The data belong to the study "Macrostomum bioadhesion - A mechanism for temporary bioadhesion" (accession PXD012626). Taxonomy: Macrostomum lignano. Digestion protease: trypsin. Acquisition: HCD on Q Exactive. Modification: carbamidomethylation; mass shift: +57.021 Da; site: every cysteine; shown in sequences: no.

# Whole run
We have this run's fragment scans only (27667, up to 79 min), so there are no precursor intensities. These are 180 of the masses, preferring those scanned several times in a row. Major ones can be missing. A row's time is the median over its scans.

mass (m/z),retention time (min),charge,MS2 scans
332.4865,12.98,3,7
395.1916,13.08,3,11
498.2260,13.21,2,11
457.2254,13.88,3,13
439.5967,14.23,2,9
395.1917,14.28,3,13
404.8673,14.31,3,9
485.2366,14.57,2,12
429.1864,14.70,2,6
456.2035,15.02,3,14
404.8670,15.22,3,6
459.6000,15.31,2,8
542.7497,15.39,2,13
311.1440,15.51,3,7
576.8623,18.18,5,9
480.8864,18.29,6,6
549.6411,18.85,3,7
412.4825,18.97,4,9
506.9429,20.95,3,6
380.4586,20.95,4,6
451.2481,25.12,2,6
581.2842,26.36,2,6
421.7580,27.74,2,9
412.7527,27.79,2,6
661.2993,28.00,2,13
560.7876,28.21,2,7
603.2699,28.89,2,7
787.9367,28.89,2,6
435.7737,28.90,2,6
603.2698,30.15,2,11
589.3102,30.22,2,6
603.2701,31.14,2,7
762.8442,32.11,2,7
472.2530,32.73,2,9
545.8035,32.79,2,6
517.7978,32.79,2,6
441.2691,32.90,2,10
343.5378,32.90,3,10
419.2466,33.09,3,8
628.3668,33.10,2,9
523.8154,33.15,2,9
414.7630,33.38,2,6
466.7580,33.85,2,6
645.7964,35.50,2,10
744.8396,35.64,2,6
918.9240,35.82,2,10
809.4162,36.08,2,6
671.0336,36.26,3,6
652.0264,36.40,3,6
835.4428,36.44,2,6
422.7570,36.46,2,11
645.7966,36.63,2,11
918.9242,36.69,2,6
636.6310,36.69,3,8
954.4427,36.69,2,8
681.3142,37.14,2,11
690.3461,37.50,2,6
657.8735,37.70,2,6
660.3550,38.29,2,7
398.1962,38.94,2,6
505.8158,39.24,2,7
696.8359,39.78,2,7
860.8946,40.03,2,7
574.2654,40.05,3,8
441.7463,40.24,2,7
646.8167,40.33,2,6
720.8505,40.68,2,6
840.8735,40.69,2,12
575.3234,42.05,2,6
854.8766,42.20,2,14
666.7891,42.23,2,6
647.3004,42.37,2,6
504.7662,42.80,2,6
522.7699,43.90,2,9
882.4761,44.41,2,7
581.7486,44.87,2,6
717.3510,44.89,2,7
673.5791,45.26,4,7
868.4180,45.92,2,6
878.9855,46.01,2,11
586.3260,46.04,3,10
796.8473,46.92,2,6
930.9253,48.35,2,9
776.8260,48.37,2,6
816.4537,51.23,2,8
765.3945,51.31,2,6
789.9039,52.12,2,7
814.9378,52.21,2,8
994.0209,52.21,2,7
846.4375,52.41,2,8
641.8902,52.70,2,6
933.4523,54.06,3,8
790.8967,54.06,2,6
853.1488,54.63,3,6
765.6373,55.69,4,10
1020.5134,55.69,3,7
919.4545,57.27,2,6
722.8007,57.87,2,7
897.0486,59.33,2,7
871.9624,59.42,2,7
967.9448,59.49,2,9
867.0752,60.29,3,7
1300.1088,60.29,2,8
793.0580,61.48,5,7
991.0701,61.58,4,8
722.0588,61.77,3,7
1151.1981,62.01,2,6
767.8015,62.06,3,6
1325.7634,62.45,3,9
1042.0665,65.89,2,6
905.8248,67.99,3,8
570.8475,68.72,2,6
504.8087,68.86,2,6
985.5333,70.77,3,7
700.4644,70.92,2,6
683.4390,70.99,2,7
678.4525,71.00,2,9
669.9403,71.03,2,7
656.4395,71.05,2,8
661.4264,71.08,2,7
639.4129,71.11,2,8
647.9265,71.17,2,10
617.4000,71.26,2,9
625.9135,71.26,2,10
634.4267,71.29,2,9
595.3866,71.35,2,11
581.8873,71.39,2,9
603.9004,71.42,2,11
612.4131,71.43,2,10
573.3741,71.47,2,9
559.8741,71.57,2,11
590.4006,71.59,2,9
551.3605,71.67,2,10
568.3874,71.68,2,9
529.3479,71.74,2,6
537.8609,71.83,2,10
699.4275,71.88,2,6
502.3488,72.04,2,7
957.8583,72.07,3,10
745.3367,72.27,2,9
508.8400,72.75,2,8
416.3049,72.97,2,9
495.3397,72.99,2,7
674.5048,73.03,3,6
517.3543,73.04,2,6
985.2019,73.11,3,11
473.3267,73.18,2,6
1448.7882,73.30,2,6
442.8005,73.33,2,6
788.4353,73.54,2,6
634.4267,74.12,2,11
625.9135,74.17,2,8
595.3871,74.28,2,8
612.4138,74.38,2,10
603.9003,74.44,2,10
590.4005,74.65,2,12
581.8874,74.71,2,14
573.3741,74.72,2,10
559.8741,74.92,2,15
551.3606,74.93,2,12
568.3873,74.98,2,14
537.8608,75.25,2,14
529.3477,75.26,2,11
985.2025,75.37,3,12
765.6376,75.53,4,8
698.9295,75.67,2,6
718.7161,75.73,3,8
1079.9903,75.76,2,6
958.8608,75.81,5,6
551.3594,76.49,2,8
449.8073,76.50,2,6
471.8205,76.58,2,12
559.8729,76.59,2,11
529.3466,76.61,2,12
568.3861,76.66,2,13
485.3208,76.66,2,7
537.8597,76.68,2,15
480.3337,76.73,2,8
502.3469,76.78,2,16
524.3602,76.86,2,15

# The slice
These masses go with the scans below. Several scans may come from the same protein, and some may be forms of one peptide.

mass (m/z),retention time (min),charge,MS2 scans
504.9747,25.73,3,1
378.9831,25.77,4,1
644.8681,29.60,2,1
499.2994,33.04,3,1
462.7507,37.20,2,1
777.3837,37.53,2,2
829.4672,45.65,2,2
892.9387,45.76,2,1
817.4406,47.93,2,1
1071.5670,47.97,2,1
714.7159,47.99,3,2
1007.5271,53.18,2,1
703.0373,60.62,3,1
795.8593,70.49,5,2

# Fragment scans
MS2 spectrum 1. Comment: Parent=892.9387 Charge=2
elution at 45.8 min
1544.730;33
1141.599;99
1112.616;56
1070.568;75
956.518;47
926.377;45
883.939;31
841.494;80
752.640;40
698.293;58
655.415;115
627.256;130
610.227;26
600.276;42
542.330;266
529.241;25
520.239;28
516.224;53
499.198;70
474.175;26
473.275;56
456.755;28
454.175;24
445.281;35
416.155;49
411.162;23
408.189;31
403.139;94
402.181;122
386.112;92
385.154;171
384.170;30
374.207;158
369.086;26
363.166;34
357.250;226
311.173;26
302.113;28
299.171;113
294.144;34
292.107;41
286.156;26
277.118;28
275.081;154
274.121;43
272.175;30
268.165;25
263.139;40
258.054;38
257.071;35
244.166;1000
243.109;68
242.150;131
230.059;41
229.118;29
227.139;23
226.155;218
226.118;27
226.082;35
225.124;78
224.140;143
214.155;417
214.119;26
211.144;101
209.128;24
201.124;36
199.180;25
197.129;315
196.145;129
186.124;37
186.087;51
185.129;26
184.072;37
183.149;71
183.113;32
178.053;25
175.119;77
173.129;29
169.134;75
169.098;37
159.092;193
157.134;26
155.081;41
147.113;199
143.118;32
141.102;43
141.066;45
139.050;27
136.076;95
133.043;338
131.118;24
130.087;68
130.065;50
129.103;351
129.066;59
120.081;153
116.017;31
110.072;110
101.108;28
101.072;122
Marked peaks:
y1	147.11
y2	244.17
y3	357.25
y5	542.33
y6	655.42
y7	841.49
y8	956.52
y9	1070.57
y10	1141.60
b2	242.15
b3	402.18
b4	516.22
y1-H2O	129.10
y1-NH3	130.09
y2-H2O	226.16
y2-NH3	227.14
b2-H2O	224.14
b2-NH3	225.12
b3-H2O	384.17
b3-NH3	385.15
b4-NH3	499.20
b5-NH3	627.26
b6-NH3	698.29
b8-H2O	926.38
a1	101.07
a2	214.16
prec-H2O++	883.94
internal LP-CO	183.15
internal AN	186.09
internal LP	211.14
internal NQ	243.11
internal LC	274.12
internal CN	275.08
internal LGQ	299.17
internal DW	302.11
internal CNQ	403.14
internal NDW	416.16
internal CNQA	474.18
internal NDWL	529.24
Imm-K	101.11
Imm-C(cam)	133.04
Imm-W	159.09
Peptide call: QLCNQANDWLGQLPK (prob. 99%)
Protein: Dynein heavy chain, cytoplasmic (A0A1I8H0C2)

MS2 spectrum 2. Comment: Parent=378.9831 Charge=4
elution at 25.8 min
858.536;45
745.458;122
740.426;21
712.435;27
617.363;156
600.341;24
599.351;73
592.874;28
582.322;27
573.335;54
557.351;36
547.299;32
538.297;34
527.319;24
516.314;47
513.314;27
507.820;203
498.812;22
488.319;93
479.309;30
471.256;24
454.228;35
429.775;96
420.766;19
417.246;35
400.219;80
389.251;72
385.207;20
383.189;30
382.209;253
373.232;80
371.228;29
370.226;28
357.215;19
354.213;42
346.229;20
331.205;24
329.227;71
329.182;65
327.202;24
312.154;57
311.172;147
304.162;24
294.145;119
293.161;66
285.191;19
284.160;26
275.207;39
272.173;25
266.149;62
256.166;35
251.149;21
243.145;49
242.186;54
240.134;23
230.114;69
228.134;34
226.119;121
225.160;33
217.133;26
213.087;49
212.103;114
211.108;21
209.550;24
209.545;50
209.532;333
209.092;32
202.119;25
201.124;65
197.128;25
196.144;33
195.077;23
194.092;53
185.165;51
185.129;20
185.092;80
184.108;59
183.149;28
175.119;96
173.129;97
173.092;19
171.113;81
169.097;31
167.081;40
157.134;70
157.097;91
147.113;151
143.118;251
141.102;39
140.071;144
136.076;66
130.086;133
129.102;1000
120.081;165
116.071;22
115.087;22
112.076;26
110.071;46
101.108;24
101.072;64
Marked peaks:
y1	147.11
y2	275.21
y3	389.25
y4	488.32
y5	617.36
y6	745.46
y6++	373.23
y7	858.54
y7++	429.78
y8++	479.31
y9++	507.82
y10++	557.35
y11++	592.87
b2	230.11
b3	329.18
b4	400.22
y1-H2O	129.10
y1-NH3	130.09
y5-H2O	599.35
y5-NH3	600.34
y7-H2O++	420.77
y9-H2O++	498.81
b2-H2O	212.10
b2-NH3	213.09
b3-H2O	311.17
b3-NH3	312.15
b4-H2O	382.21
b4-NH3	383.19
b6-H2O	538.30
a1	101.07
a2	202.12
internal AVG	228.13
internal VGV	256.17
internal VAVG	327.20
internal KEV	357.22
internal IKE	371.23
internal KEVN	471.26
Imm-K	101.11
Peptide call: QTVAVGVIKEVNKK (prob. 99%)
Protein: Elongation factor 1-alpha (A0A1I8GGZ6)

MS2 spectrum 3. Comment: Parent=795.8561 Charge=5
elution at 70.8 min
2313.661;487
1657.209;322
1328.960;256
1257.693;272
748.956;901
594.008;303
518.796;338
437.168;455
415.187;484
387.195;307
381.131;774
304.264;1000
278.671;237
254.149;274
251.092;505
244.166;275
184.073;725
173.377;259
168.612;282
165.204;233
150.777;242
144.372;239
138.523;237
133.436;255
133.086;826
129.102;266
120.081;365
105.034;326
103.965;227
Marked peaks: no assignments
Peptide call: unknown

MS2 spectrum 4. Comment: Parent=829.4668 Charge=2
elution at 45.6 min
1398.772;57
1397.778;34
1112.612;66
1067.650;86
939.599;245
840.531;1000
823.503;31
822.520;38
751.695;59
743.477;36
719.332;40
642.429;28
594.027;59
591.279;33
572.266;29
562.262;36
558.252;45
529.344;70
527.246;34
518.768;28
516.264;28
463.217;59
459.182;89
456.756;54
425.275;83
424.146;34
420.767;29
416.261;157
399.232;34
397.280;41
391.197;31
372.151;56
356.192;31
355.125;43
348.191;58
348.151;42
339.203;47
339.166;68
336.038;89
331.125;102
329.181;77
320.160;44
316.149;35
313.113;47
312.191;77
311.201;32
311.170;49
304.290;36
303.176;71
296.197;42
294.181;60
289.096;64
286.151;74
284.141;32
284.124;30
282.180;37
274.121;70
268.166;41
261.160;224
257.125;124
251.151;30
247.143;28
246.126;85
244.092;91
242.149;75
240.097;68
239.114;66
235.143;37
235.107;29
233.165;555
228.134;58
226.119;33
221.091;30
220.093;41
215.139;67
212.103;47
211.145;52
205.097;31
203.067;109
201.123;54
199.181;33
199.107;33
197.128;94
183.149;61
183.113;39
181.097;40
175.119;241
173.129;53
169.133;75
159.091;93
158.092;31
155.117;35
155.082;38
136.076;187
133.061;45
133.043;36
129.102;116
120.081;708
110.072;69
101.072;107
Marked peaks:
y1	175.12
y2	303.18
y3	416.26
y4	529.34
y5	642.43
y6	743.48
y7	840.53
y7++	420.77
y8	939.60
y9	1067.65
y12	1397.78
b2	261.16
b3	348.19
b4	463.22
b5	591.28
b6	719.33
y1-NH3	158.09
y2-NH3	286.15
y3-NH3	399.23
y7-H2O	822.52
y7-NH3	823.50
a2	233.17
internal VP-CO	169.13
internal LS-CO	173.13
internal PT-H2O	181.10
internal LS-H2O	183.11
internal VP	197.13
internal PT	199.11
internal LS	201.12
internal SD	203.07
internal TL	215.14
internal QV	228.13
internal IQ	242.15
internal DQ	244.09
internal QQ	257.13
internal PTL-H2O	294.18
internal PTL	312.19
internal SDQ-H2O	313.11
internal LSD	316.15
internal SDQ	331.13
internal QQV	356.19
internal DQQ	372.15
internal PTLI	425.28
internal SDQQ	459.18
Imm-Q	101.07
Imm-F	120.08
y12 13C	1398.77
Peptide call: FLSDQQVPTLIIQR (prob. 99%)
Protein: Dynein heavy chain, cytoplasmic (A0A1I8H0C2)

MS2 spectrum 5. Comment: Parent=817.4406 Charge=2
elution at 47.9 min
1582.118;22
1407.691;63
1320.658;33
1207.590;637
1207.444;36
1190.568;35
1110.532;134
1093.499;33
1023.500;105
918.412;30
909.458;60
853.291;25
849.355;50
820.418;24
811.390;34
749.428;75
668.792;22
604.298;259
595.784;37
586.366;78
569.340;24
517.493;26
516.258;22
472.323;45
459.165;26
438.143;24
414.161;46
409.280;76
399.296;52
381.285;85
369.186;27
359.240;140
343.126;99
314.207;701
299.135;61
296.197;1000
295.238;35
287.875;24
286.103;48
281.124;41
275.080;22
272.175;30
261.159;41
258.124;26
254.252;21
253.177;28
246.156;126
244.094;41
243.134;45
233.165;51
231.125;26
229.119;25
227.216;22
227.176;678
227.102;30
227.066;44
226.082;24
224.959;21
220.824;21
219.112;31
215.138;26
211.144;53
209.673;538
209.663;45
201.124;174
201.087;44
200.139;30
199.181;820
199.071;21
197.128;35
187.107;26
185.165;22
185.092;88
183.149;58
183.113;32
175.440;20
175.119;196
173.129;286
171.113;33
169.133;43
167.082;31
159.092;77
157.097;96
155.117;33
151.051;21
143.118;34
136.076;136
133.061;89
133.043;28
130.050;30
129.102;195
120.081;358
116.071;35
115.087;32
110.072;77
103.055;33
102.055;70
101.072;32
Marked peaks:
y1	175.12
y2	246.16
y3	359.24
y4	472.32
y5	586.37
y6	749.43
y7	909.46
y8	1023.50
y9	1110.53
y10	1207.59
y10++	604.30
y11	1320.66
y12	1407.69
b2	227.18
b3	314.21
y5-NH3	569.34
y9-NH3	1093.50
y10-NH3	1190.57
y10-NH3++	595.78
b3-H2O	296.20
b4-H2O	409.28
a2	199.18
internal PS-CO	157.10
internal PS-H2O	167.08
internal LS-CO	173.13
internal LS-H2O	183.11
internal LP-CO	183.15
internal PS	185.09
internal LS	201.12
internal LP	211.14
internal NC	275.08
internal PSN-H2O	281.12
internal PSN	299.14
internal NCY	438.14
internal PSNC	459.17
Imm-C(cam)	133.04
Imm-Y	136.08
Peptide call: LLSLPSNCYNILAR (prob. 99%)
Protein: Uncharacterized protein (BOX15_Mlig018311g2, A0A267ERX2)

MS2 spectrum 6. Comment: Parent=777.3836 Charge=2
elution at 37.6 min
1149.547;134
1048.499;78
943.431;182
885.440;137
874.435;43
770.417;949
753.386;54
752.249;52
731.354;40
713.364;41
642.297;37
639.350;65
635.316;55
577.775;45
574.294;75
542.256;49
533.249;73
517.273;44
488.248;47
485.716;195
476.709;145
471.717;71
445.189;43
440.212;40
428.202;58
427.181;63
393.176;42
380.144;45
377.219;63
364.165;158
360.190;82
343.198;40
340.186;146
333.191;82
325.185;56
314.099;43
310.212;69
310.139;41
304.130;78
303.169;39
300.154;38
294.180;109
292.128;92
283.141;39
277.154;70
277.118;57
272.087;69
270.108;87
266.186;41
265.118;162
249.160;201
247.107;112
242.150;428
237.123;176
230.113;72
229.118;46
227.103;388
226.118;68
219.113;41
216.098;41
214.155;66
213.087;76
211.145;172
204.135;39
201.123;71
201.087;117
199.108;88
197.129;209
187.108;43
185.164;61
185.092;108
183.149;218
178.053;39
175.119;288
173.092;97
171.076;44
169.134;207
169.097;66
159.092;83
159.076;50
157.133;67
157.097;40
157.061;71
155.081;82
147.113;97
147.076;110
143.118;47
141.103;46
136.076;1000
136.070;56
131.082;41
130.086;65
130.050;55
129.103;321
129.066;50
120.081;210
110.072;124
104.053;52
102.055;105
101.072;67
Marked peaks:
y1	175.12
y4	517.27
y5	574.29
y7	770.42
y8	885.44
y9	1048.50
y10	1149.55
b2	129.07
b3	242.15
y7-NH3	753.39
b5-H2O	488.25
a2	101.07
a3	214.16
internal TYD	380.14
Imm-E	102.06
Imm-Y	136.08
Peptide call: GALYTYDPVGNVER (prob. 99%)
Protein: Uncharacterized protein (BOX15_Mlig015406g1, A0A267DXZ1)

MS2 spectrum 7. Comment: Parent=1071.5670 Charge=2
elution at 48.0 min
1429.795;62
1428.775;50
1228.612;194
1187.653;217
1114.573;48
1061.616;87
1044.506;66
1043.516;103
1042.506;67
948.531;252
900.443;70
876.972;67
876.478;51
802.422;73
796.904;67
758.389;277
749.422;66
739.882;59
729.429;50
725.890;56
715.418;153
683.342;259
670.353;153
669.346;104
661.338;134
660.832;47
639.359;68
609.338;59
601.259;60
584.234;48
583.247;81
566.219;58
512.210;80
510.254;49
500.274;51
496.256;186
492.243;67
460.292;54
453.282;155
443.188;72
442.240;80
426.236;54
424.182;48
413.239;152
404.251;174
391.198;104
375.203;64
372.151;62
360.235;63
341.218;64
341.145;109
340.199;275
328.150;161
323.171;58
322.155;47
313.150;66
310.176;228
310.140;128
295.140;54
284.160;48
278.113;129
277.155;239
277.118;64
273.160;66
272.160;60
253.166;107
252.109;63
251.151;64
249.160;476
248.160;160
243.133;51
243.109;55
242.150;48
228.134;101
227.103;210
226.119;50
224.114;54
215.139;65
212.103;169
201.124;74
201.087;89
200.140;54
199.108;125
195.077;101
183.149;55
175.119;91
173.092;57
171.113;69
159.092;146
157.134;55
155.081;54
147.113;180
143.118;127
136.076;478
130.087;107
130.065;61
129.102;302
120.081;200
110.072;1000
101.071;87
Marked peaks:
y1	147.11
y3	360.24
y6	715.42
y10	1187.65
b2	201.09
b4	372.15
b5	443.19
b7	601.26
y1-H2O	129.10
y1-NH3	130.09
b6-H2O	512.21
b7-H2O	583.25
b7-NH3	584.23
a2	173.09
Imm-Q	101.07
Imm-F	120.08
Peptide call: AEGNASAILQPFLDNQIGRK (prob. 90%)
Protein: Uncharacterized protein (BOX15_Mlig015406g1, A0A267DXZ1)

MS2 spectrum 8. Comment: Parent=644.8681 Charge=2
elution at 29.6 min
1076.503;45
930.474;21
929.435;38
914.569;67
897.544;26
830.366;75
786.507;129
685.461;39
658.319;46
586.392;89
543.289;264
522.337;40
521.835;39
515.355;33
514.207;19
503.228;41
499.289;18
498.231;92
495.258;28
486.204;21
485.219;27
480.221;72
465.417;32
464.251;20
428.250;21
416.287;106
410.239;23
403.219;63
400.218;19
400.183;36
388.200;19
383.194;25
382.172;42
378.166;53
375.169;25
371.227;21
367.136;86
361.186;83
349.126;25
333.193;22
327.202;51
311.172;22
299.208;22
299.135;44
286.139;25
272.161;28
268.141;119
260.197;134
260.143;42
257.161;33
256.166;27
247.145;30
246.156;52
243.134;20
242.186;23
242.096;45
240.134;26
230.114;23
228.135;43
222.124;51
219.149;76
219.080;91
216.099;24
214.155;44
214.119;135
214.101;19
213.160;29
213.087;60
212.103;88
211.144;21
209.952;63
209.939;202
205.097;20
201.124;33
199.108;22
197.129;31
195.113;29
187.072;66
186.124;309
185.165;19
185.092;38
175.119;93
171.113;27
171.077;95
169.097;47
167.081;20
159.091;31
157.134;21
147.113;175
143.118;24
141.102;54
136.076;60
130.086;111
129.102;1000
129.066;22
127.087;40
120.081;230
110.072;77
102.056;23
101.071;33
Marked peaks:
y1	147.11
y2	260.20
y4	416.29
y5	515.36
y6	586.39
y7	685.46
y8	786.51
y9	914.57
y10++	521.84
b3	375.17
b4	503.23
b9	930.47
y1-H2O	129.10
y1-NH3	130.09
y2-H2O	242.19
y9-NH3	897.54
b4-H2O	485.22
b4-NH3	486.20
a2	219.08
Imm-Q	101.07
y10++ 13C	522.34
Peptide call: DMKQTVAVGVIK (prob. 99%)
Protein: Elongation factor 1-alpha (A0A1I8GGZ6)

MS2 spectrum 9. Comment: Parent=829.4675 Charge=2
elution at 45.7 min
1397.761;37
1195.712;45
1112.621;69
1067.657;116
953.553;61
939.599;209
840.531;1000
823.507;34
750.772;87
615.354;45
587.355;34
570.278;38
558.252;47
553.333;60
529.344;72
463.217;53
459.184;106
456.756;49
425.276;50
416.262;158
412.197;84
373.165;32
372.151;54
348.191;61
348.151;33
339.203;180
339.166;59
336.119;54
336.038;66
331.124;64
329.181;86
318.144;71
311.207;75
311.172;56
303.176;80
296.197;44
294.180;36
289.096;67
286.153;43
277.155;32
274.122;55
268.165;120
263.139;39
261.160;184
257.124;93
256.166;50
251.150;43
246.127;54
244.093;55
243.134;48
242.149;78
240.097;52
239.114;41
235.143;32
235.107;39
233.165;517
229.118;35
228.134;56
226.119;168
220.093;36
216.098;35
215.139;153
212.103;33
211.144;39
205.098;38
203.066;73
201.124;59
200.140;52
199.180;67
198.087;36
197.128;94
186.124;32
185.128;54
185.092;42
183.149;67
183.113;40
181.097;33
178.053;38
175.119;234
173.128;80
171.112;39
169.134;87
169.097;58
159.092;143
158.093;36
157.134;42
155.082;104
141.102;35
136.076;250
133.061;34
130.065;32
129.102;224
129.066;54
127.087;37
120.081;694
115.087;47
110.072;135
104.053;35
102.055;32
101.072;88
Same precursor as scan 4 and at about the same time. The peaks in common include that scan's y1, y2, y3, y4, y7, y8, y9 and y12.
Marked peaks:
y1	175.12
y2	303.18
y3	416.26
y4	529.34
y7	840.53
y8	939.60
y9	1067.66
y10	1195.71
y12	1397.76
b2	261.16
b3	348.19
b4	463.22
y1-NH3	158.09
y2-NH3	286.15
y7-NH3	823.51
a2	233.17
internal SDQ	331.12
internal DQQ	372.15
internal PTLI	425.28
internal SDQQ	459.18
Imm-Q	101.07
Imm-F	120.08
Peptide call: FLSDQQVPTLIIQR (prob. 99%)
Protein: Dynein heavy chain, cytoplasmic (A0A1I8H0C2)

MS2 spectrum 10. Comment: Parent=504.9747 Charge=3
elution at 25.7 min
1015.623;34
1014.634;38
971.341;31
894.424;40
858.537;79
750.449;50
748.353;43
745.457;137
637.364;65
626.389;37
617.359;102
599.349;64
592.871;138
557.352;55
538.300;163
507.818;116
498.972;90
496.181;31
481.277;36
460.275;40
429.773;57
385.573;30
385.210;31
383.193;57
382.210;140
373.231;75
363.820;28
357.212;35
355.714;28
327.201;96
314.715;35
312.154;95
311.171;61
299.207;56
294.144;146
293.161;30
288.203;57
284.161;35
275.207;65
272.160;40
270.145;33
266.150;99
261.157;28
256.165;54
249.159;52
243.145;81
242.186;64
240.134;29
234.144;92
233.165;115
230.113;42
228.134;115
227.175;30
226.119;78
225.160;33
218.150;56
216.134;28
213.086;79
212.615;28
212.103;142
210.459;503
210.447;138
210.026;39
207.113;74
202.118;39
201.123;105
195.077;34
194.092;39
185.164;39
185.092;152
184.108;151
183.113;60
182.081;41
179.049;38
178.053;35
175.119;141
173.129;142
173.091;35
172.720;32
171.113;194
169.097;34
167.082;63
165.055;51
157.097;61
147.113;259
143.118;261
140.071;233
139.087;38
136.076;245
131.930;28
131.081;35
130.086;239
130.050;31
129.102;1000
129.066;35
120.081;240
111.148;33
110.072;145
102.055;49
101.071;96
Same neutral mass as scan 2, in a different charge state and at about the same time. The peaks in common include that scan's y5, y6, y6++, y7, y7++, y9++, y10++ and y11++.
Marked peaks:
y1	147.11
y2	275.21
y5	617.36
y6	745.46
y6++	373.23
y7	858.54
y7++	429.77
y9	1014.63
y9++	507.82
y10++	557.35
y11++	592.87
b2	230.11
y1-H2O	129.10
y1-NH3	130.09
y5-H2O	599.35
b2-H2O	212.10
b2-NH3	213.09
b3-H2O	311.17
b3-NH3	312.15
b4-H2O	382.21
b4-NH3	383.19
b5-H2O	481.28
b6-H2O	538.30
b7-H2O	637.36
b8-H2O	750.45
a1	101.07
a2	202.12
prec-H2O+++	498.97
internal AVG	228.13
internal VGV	256.17
internal TVA	272.16
internal VAVG	327.20
internal KEV	357.21
Imm-E	102.06
Peptide call: QTVAVGVIKEVNKK (prob. 99%)
Protein: Elongation factor 1-alpha (A0A1I8GGZ6)

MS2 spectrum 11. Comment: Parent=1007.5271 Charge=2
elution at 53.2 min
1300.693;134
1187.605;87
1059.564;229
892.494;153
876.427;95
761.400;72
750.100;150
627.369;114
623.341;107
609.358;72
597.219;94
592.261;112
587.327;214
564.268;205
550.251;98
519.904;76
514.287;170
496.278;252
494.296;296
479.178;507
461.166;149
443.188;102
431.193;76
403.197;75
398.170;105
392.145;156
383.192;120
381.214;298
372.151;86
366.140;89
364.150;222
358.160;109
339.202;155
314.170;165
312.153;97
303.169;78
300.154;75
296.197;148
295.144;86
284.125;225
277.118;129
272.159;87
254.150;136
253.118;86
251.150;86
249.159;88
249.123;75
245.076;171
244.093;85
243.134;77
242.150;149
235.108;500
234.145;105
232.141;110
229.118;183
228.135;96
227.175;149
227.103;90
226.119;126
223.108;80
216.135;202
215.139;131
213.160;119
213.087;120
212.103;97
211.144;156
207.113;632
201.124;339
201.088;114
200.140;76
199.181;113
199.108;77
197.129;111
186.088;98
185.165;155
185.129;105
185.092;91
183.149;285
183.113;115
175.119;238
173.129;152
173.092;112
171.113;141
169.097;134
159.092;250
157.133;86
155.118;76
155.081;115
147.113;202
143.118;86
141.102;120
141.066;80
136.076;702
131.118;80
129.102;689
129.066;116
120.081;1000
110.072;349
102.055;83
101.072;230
Relative to scan 7, the neutral mass is about 128.08 Da lighter. Recurring here: scan 7's b2, b4 and b5. Moved by the same mass: that scan's y6 to 587.33 (y5 here), y10 to 1059.56 (y9 here).
Marked peaks:
y1	175.12
y2	232.14
y5	587.33
y9	1059.56
y10	1187.61
y11	1300.69
b2	201.09
b4	372.15
b5	443.19
a2	173.09
Imm-Q	101.07
Imm-E	102.06
Imm-F	120.08
Peptide call: AEGNASAILQPFLDNQIGR (prob. 55%) / other (prob. 45%)
Protein: Uncharacterized protein (BOX15_Mlig015406g1, A0A267DXZ1), if the peptide is right

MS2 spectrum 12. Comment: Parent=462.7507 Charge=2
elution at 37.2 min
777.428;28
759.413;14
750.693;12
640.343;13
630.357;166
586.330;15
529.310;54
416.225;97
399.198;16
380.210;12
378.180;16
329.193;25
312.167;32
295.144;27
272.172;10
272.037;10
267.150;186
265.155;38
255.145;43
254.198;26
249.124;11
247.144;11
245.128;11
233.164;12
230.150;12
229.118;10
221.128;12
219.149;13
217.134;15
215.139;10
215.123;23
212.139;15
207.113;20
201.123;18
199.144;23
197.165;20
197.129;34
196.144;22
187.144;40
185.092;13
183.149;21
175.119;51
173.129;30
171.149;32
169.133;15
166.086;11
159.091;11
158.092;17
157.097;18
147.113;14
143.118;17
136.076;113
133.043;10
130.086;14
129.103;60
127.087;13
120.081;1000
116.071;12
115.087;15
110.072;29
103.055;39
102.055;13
Marked peaks:
y1	175.12
y2	272.17
y3	329.19
y4	416.23
y5	529.31
y5++	265.16
y6	630.36
y7	777.43
b2	295.14
y1-NH3	158.09
y2-NH3	255.15
y3-NH3	312.17
y4-NH3	399.20
y7-H2O	759.41
y7-H2O++	380.21
b3-H2O	378.18
a2	267.15
internal LS-CO	173.13
internal TL-CO	187.14
internal TL-H2O	197.13
internal LS	201.12
internal TL	215.14
internal FT-CO	221.13
internal FT	249.12
Imm-F	120.08
Peptide call: FFTLSGPR (prob. 99%)
Protein: Uncharacterized protein (BOX15_Mlig018311g2, A0A267ERX2)

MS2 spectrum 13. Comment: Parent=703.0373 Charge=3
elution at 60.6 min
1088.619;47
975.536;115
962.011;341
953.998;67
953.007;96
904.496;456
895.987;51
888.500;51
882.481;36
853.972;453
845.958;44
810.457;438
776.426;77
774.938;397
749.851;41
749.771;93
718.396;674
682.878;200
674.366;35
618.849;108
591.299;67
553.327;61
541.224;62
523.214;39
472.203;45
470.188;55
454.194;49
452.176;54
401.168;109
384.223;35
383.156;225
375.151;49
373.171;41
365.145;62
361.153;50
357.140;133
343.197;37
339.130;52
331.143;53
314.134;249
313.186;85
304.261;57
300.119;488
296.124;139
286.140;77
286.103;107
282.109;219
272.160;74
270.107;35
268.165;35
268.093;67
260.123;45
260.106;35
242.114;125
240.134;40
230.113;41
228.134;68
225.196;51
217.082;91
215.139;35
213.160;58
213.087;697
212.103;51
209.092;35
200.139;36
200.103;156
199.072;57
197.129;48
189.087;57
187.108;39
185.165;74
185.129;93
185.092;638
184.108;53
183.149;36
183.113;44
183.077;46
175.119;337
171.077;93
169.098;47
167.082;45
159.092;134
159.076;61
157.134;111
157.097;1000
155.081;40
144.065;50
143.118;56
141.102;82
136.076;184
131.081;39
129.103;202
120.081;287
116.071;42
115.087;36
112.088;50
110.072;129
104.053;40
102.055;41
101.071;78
Marked peaks:
y1	175.12
y9++	553.33
y10++	618.85
y11++	682.88
y12++	718.40
y13++	774.94
y14++	810.46
y15++	853.97
y16++	904.50
y17++	962.01
b2	185.09
b3	300.12
b4	401.17
y4-NH3	591.30
y7-NH3	888.50
y8-NH3	975.54
y9-NH3	1088.62
y11-NH3++	674.37
y16-NH3++	895.99
y17-H2O++	953.01
b2-H2O	167.08
b3-H2O	282.11
b4-H2O	383.16
b5-H2O	470.19
b6-H2O	541.22
a2	157.10
a4	373.17
internal SA-CO	131.08
internal AI-CO	157.13
internal SA	159.08
internal TS-H2O	171.08
internal AI	185.13
internal TS	189.09
internal DT-H2O	199.07
internal AQ	200.10
internal PD	213.09
internal DT	217.08
internal TSA-H2O	242.11
internal QM	260.11
internal TSA	260.12
internal SAI	272.16
internal PDT-H2O	296.12
internal IAQ	313.19
internal PDT	314.13
internal AQM	331.14
internal SAIA	343.20
internal DTSA	375.15
internal AIAQ	384.22
internal PDTSA	472.20
Imm-Q	101.07
Imm-M	104.05
Imm-R-NH3	112.09
Imm-Y	136.08
Peptide call: SPDTSAIAQMISIALYNRR (prob. 99%)
Protein: Uncharacterized protein (BOX15_Mlig015406g1, A0A267DXZ1)

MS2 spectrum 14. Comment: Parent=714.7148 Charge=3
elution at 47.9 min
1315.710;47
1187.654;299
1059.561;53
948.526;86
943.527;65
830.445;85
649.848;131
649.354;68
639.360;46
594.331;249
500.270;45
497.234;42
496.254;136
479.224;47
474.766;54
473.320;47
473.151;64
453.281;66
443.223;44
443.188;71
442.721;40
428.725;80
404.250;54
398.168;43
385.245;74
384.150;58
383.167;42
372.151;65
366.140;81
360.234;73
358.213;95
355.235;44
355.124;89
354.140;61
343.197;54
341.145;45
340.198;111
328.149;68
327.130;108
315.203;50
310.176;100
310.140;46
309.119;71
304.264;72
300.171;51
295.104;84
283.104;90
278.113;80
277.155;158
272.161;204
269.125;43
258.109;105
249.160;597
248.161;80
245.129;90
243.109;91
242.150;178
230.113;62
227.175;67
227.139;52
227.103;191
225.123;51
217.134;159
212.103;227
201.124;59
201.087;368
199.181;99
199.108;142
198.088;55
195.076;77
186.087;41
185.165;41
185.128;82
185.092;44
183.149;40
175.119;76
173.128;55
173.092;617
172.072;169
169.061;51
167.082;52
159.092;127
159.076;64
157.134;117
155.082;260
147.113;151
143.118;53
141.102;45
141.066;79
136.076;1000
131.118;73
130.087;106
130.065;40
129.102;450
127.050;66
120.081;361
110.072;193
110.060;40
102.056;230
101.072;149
The same neutral mass as scan 7, at another charge and at about the same time. The peaks in common include scan 7's b2, b4, b5, y1, y3 and y10.
Marked peaks:
y1	147.11
y3	360.23
y4	473.32
y6++	358.21
y7	830.45
y8	943.53
y10	1187.65
y10++	594.33
y11	1315.71
b2	201.09
b3	258.11
b4	372.15
b5	443.19
y1-H2O	129.10
y1-NH3	130.09
y11-H2O++	649.35
y11-NH3++	649.85
b4-H2O	354.14
b4-NH3	355.12
a2	173.09
a3	230.11
internal GNA	243.11
internal SAI	272.16
internal ASAI	343.20
internal ILQ	355.24
internal SAIL	385.25
Imm-Q	101.07
Imm-E	102.06
Imm-F	120.08
Peptide call: AEGNASAILQPFLDNQIGRK (prob. 99%)
Protein: Uncharacterized protein (BOX15_Mlig015406g1, A0A267DXZ1)

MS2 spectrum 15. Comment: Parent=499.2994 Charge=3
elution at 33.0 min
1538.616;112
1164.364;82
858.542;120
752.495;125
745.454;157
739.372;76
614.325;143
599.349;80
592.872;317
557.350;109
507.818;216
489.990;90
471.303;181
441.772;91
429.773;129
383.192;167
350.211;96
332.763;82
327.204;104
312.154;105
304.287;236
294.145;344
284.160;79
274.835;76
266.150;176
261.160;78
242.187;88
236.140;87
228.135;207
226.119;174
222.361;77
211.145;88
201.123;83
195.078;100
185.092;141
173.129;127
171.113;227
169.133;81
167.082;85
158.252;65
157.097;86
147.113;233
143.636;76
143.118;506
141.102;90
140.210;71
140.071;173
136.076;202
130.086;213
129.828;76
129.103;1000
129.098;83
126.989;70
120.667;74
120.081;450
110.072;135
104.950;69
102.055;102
Against scan 10, this peptide measures about 17.03 Da lighter. Shared peaks include scan 10's y1, y6, y7, y7++, y9++, y10++ and y11++.
Marked peaks:
y1	147.11
y6	745.45
y7	858.54
y7++	429.77
y9++	507.82
y10++	557.35
y11++	592.87
b3	312.15
b4	383.19
y1-H2O	129.10
y1-NH3	130.09
y5-H2O	599.35
b2-H2O	195.08
b3-H2O	294.15
a2	185.09
a3	284.16
internal AVG	228.14
internal VAVG	327.20
Imm-E	102.06
Peptide call: [-17.0265]-QTVAVGVIKEVNKK (prob. 90%)
Protein: Elongation factor 1-alpha (A0A1I8GGZ6)

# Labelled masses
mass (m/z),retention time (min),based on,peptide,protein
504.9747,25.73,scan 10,QTVAVGVIKEVNKK,Elongation factor 1-alpha (A0A1I8GGZ6)
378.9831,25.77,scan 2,QTVAVGVIKEVNKK,Elongation factor 1-alpha (A0A1I8GGZ6)
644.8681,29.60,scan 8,DMKQTVAVGVIK,Elongation factor 1-alpha (A0A1I8GGZ6)
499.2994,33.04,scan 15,[-17.0265]-QTVAVGVIKEVNKK,Elongation factor 1-alpha (A0A1I8GGZ6)
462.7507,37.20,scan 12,FFTLSGPR,Uncharacterized protein (A0A267ERX2)
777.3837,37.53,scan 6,GALYTYDPVGNVER,Uncharacterized protein (A0A267DXZ1)
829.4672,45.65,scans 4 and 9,FLSDQQVPTLIIQR,"Dynein heavy chain, cytoplasmic (A0A1I8H0C2)"
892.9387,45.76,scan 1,QLCNQANDWLGQLPK,"Dynein heavy chain, cytoplasmic (A0A1I8H0C2)"
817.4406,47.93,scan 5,LLSLPSNCYNILAR,Uncharacterized protein (A0A267ERX2)
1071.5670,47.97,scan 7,AEGNASAILQPFLDNQIGRK,Uncharacterized protein (A0A267DXZ1)
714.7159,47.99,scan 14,AEGNASAILQPFLDNQIGRK,Uncharacterized protein (A0A267DXZ1)
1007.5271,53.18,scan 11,AEGNASAILQPFLDNQIGR (uncertain),"Uncharacterized protein (A0A267DXZ1), if the peptide is right"
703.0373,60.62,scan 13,SPDTSAIAQMISIALYNRR,Uncharacterized protein (A0A267DXZ1)
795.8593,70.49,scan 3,unlabelled,-

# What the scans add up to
- Scans 1, 4 and 9: 2 peptides of Dynein heavy chain, cytoplasmic (A0A1I8H0C2). These scans cover residues 64-77 and 4660-4674 of its 4932 residues.
- Scans 2, 8, 10 and 15: 2 peptides of Elongation factor 1-alpha (A0A1I8GGZ6). These scans cover residues 435-451 of its 961 residues.
- Scans 5 and 12: 2 peptides of Uncharacterized protein (BOX15_Mlig018311g2, A0A267ERX2). These scans cover residues 230-237 and 353-366 of its 395 residues.
- Scans 6, 7, 13 and 14: 3 peptides of Uncharacterized protein (BOX15_Mlig015406g1, A0A267DXZ1). These scans cover residues 107-125, 144-157 and 162-181 of its 241 residues. Scan 11 may belong here too.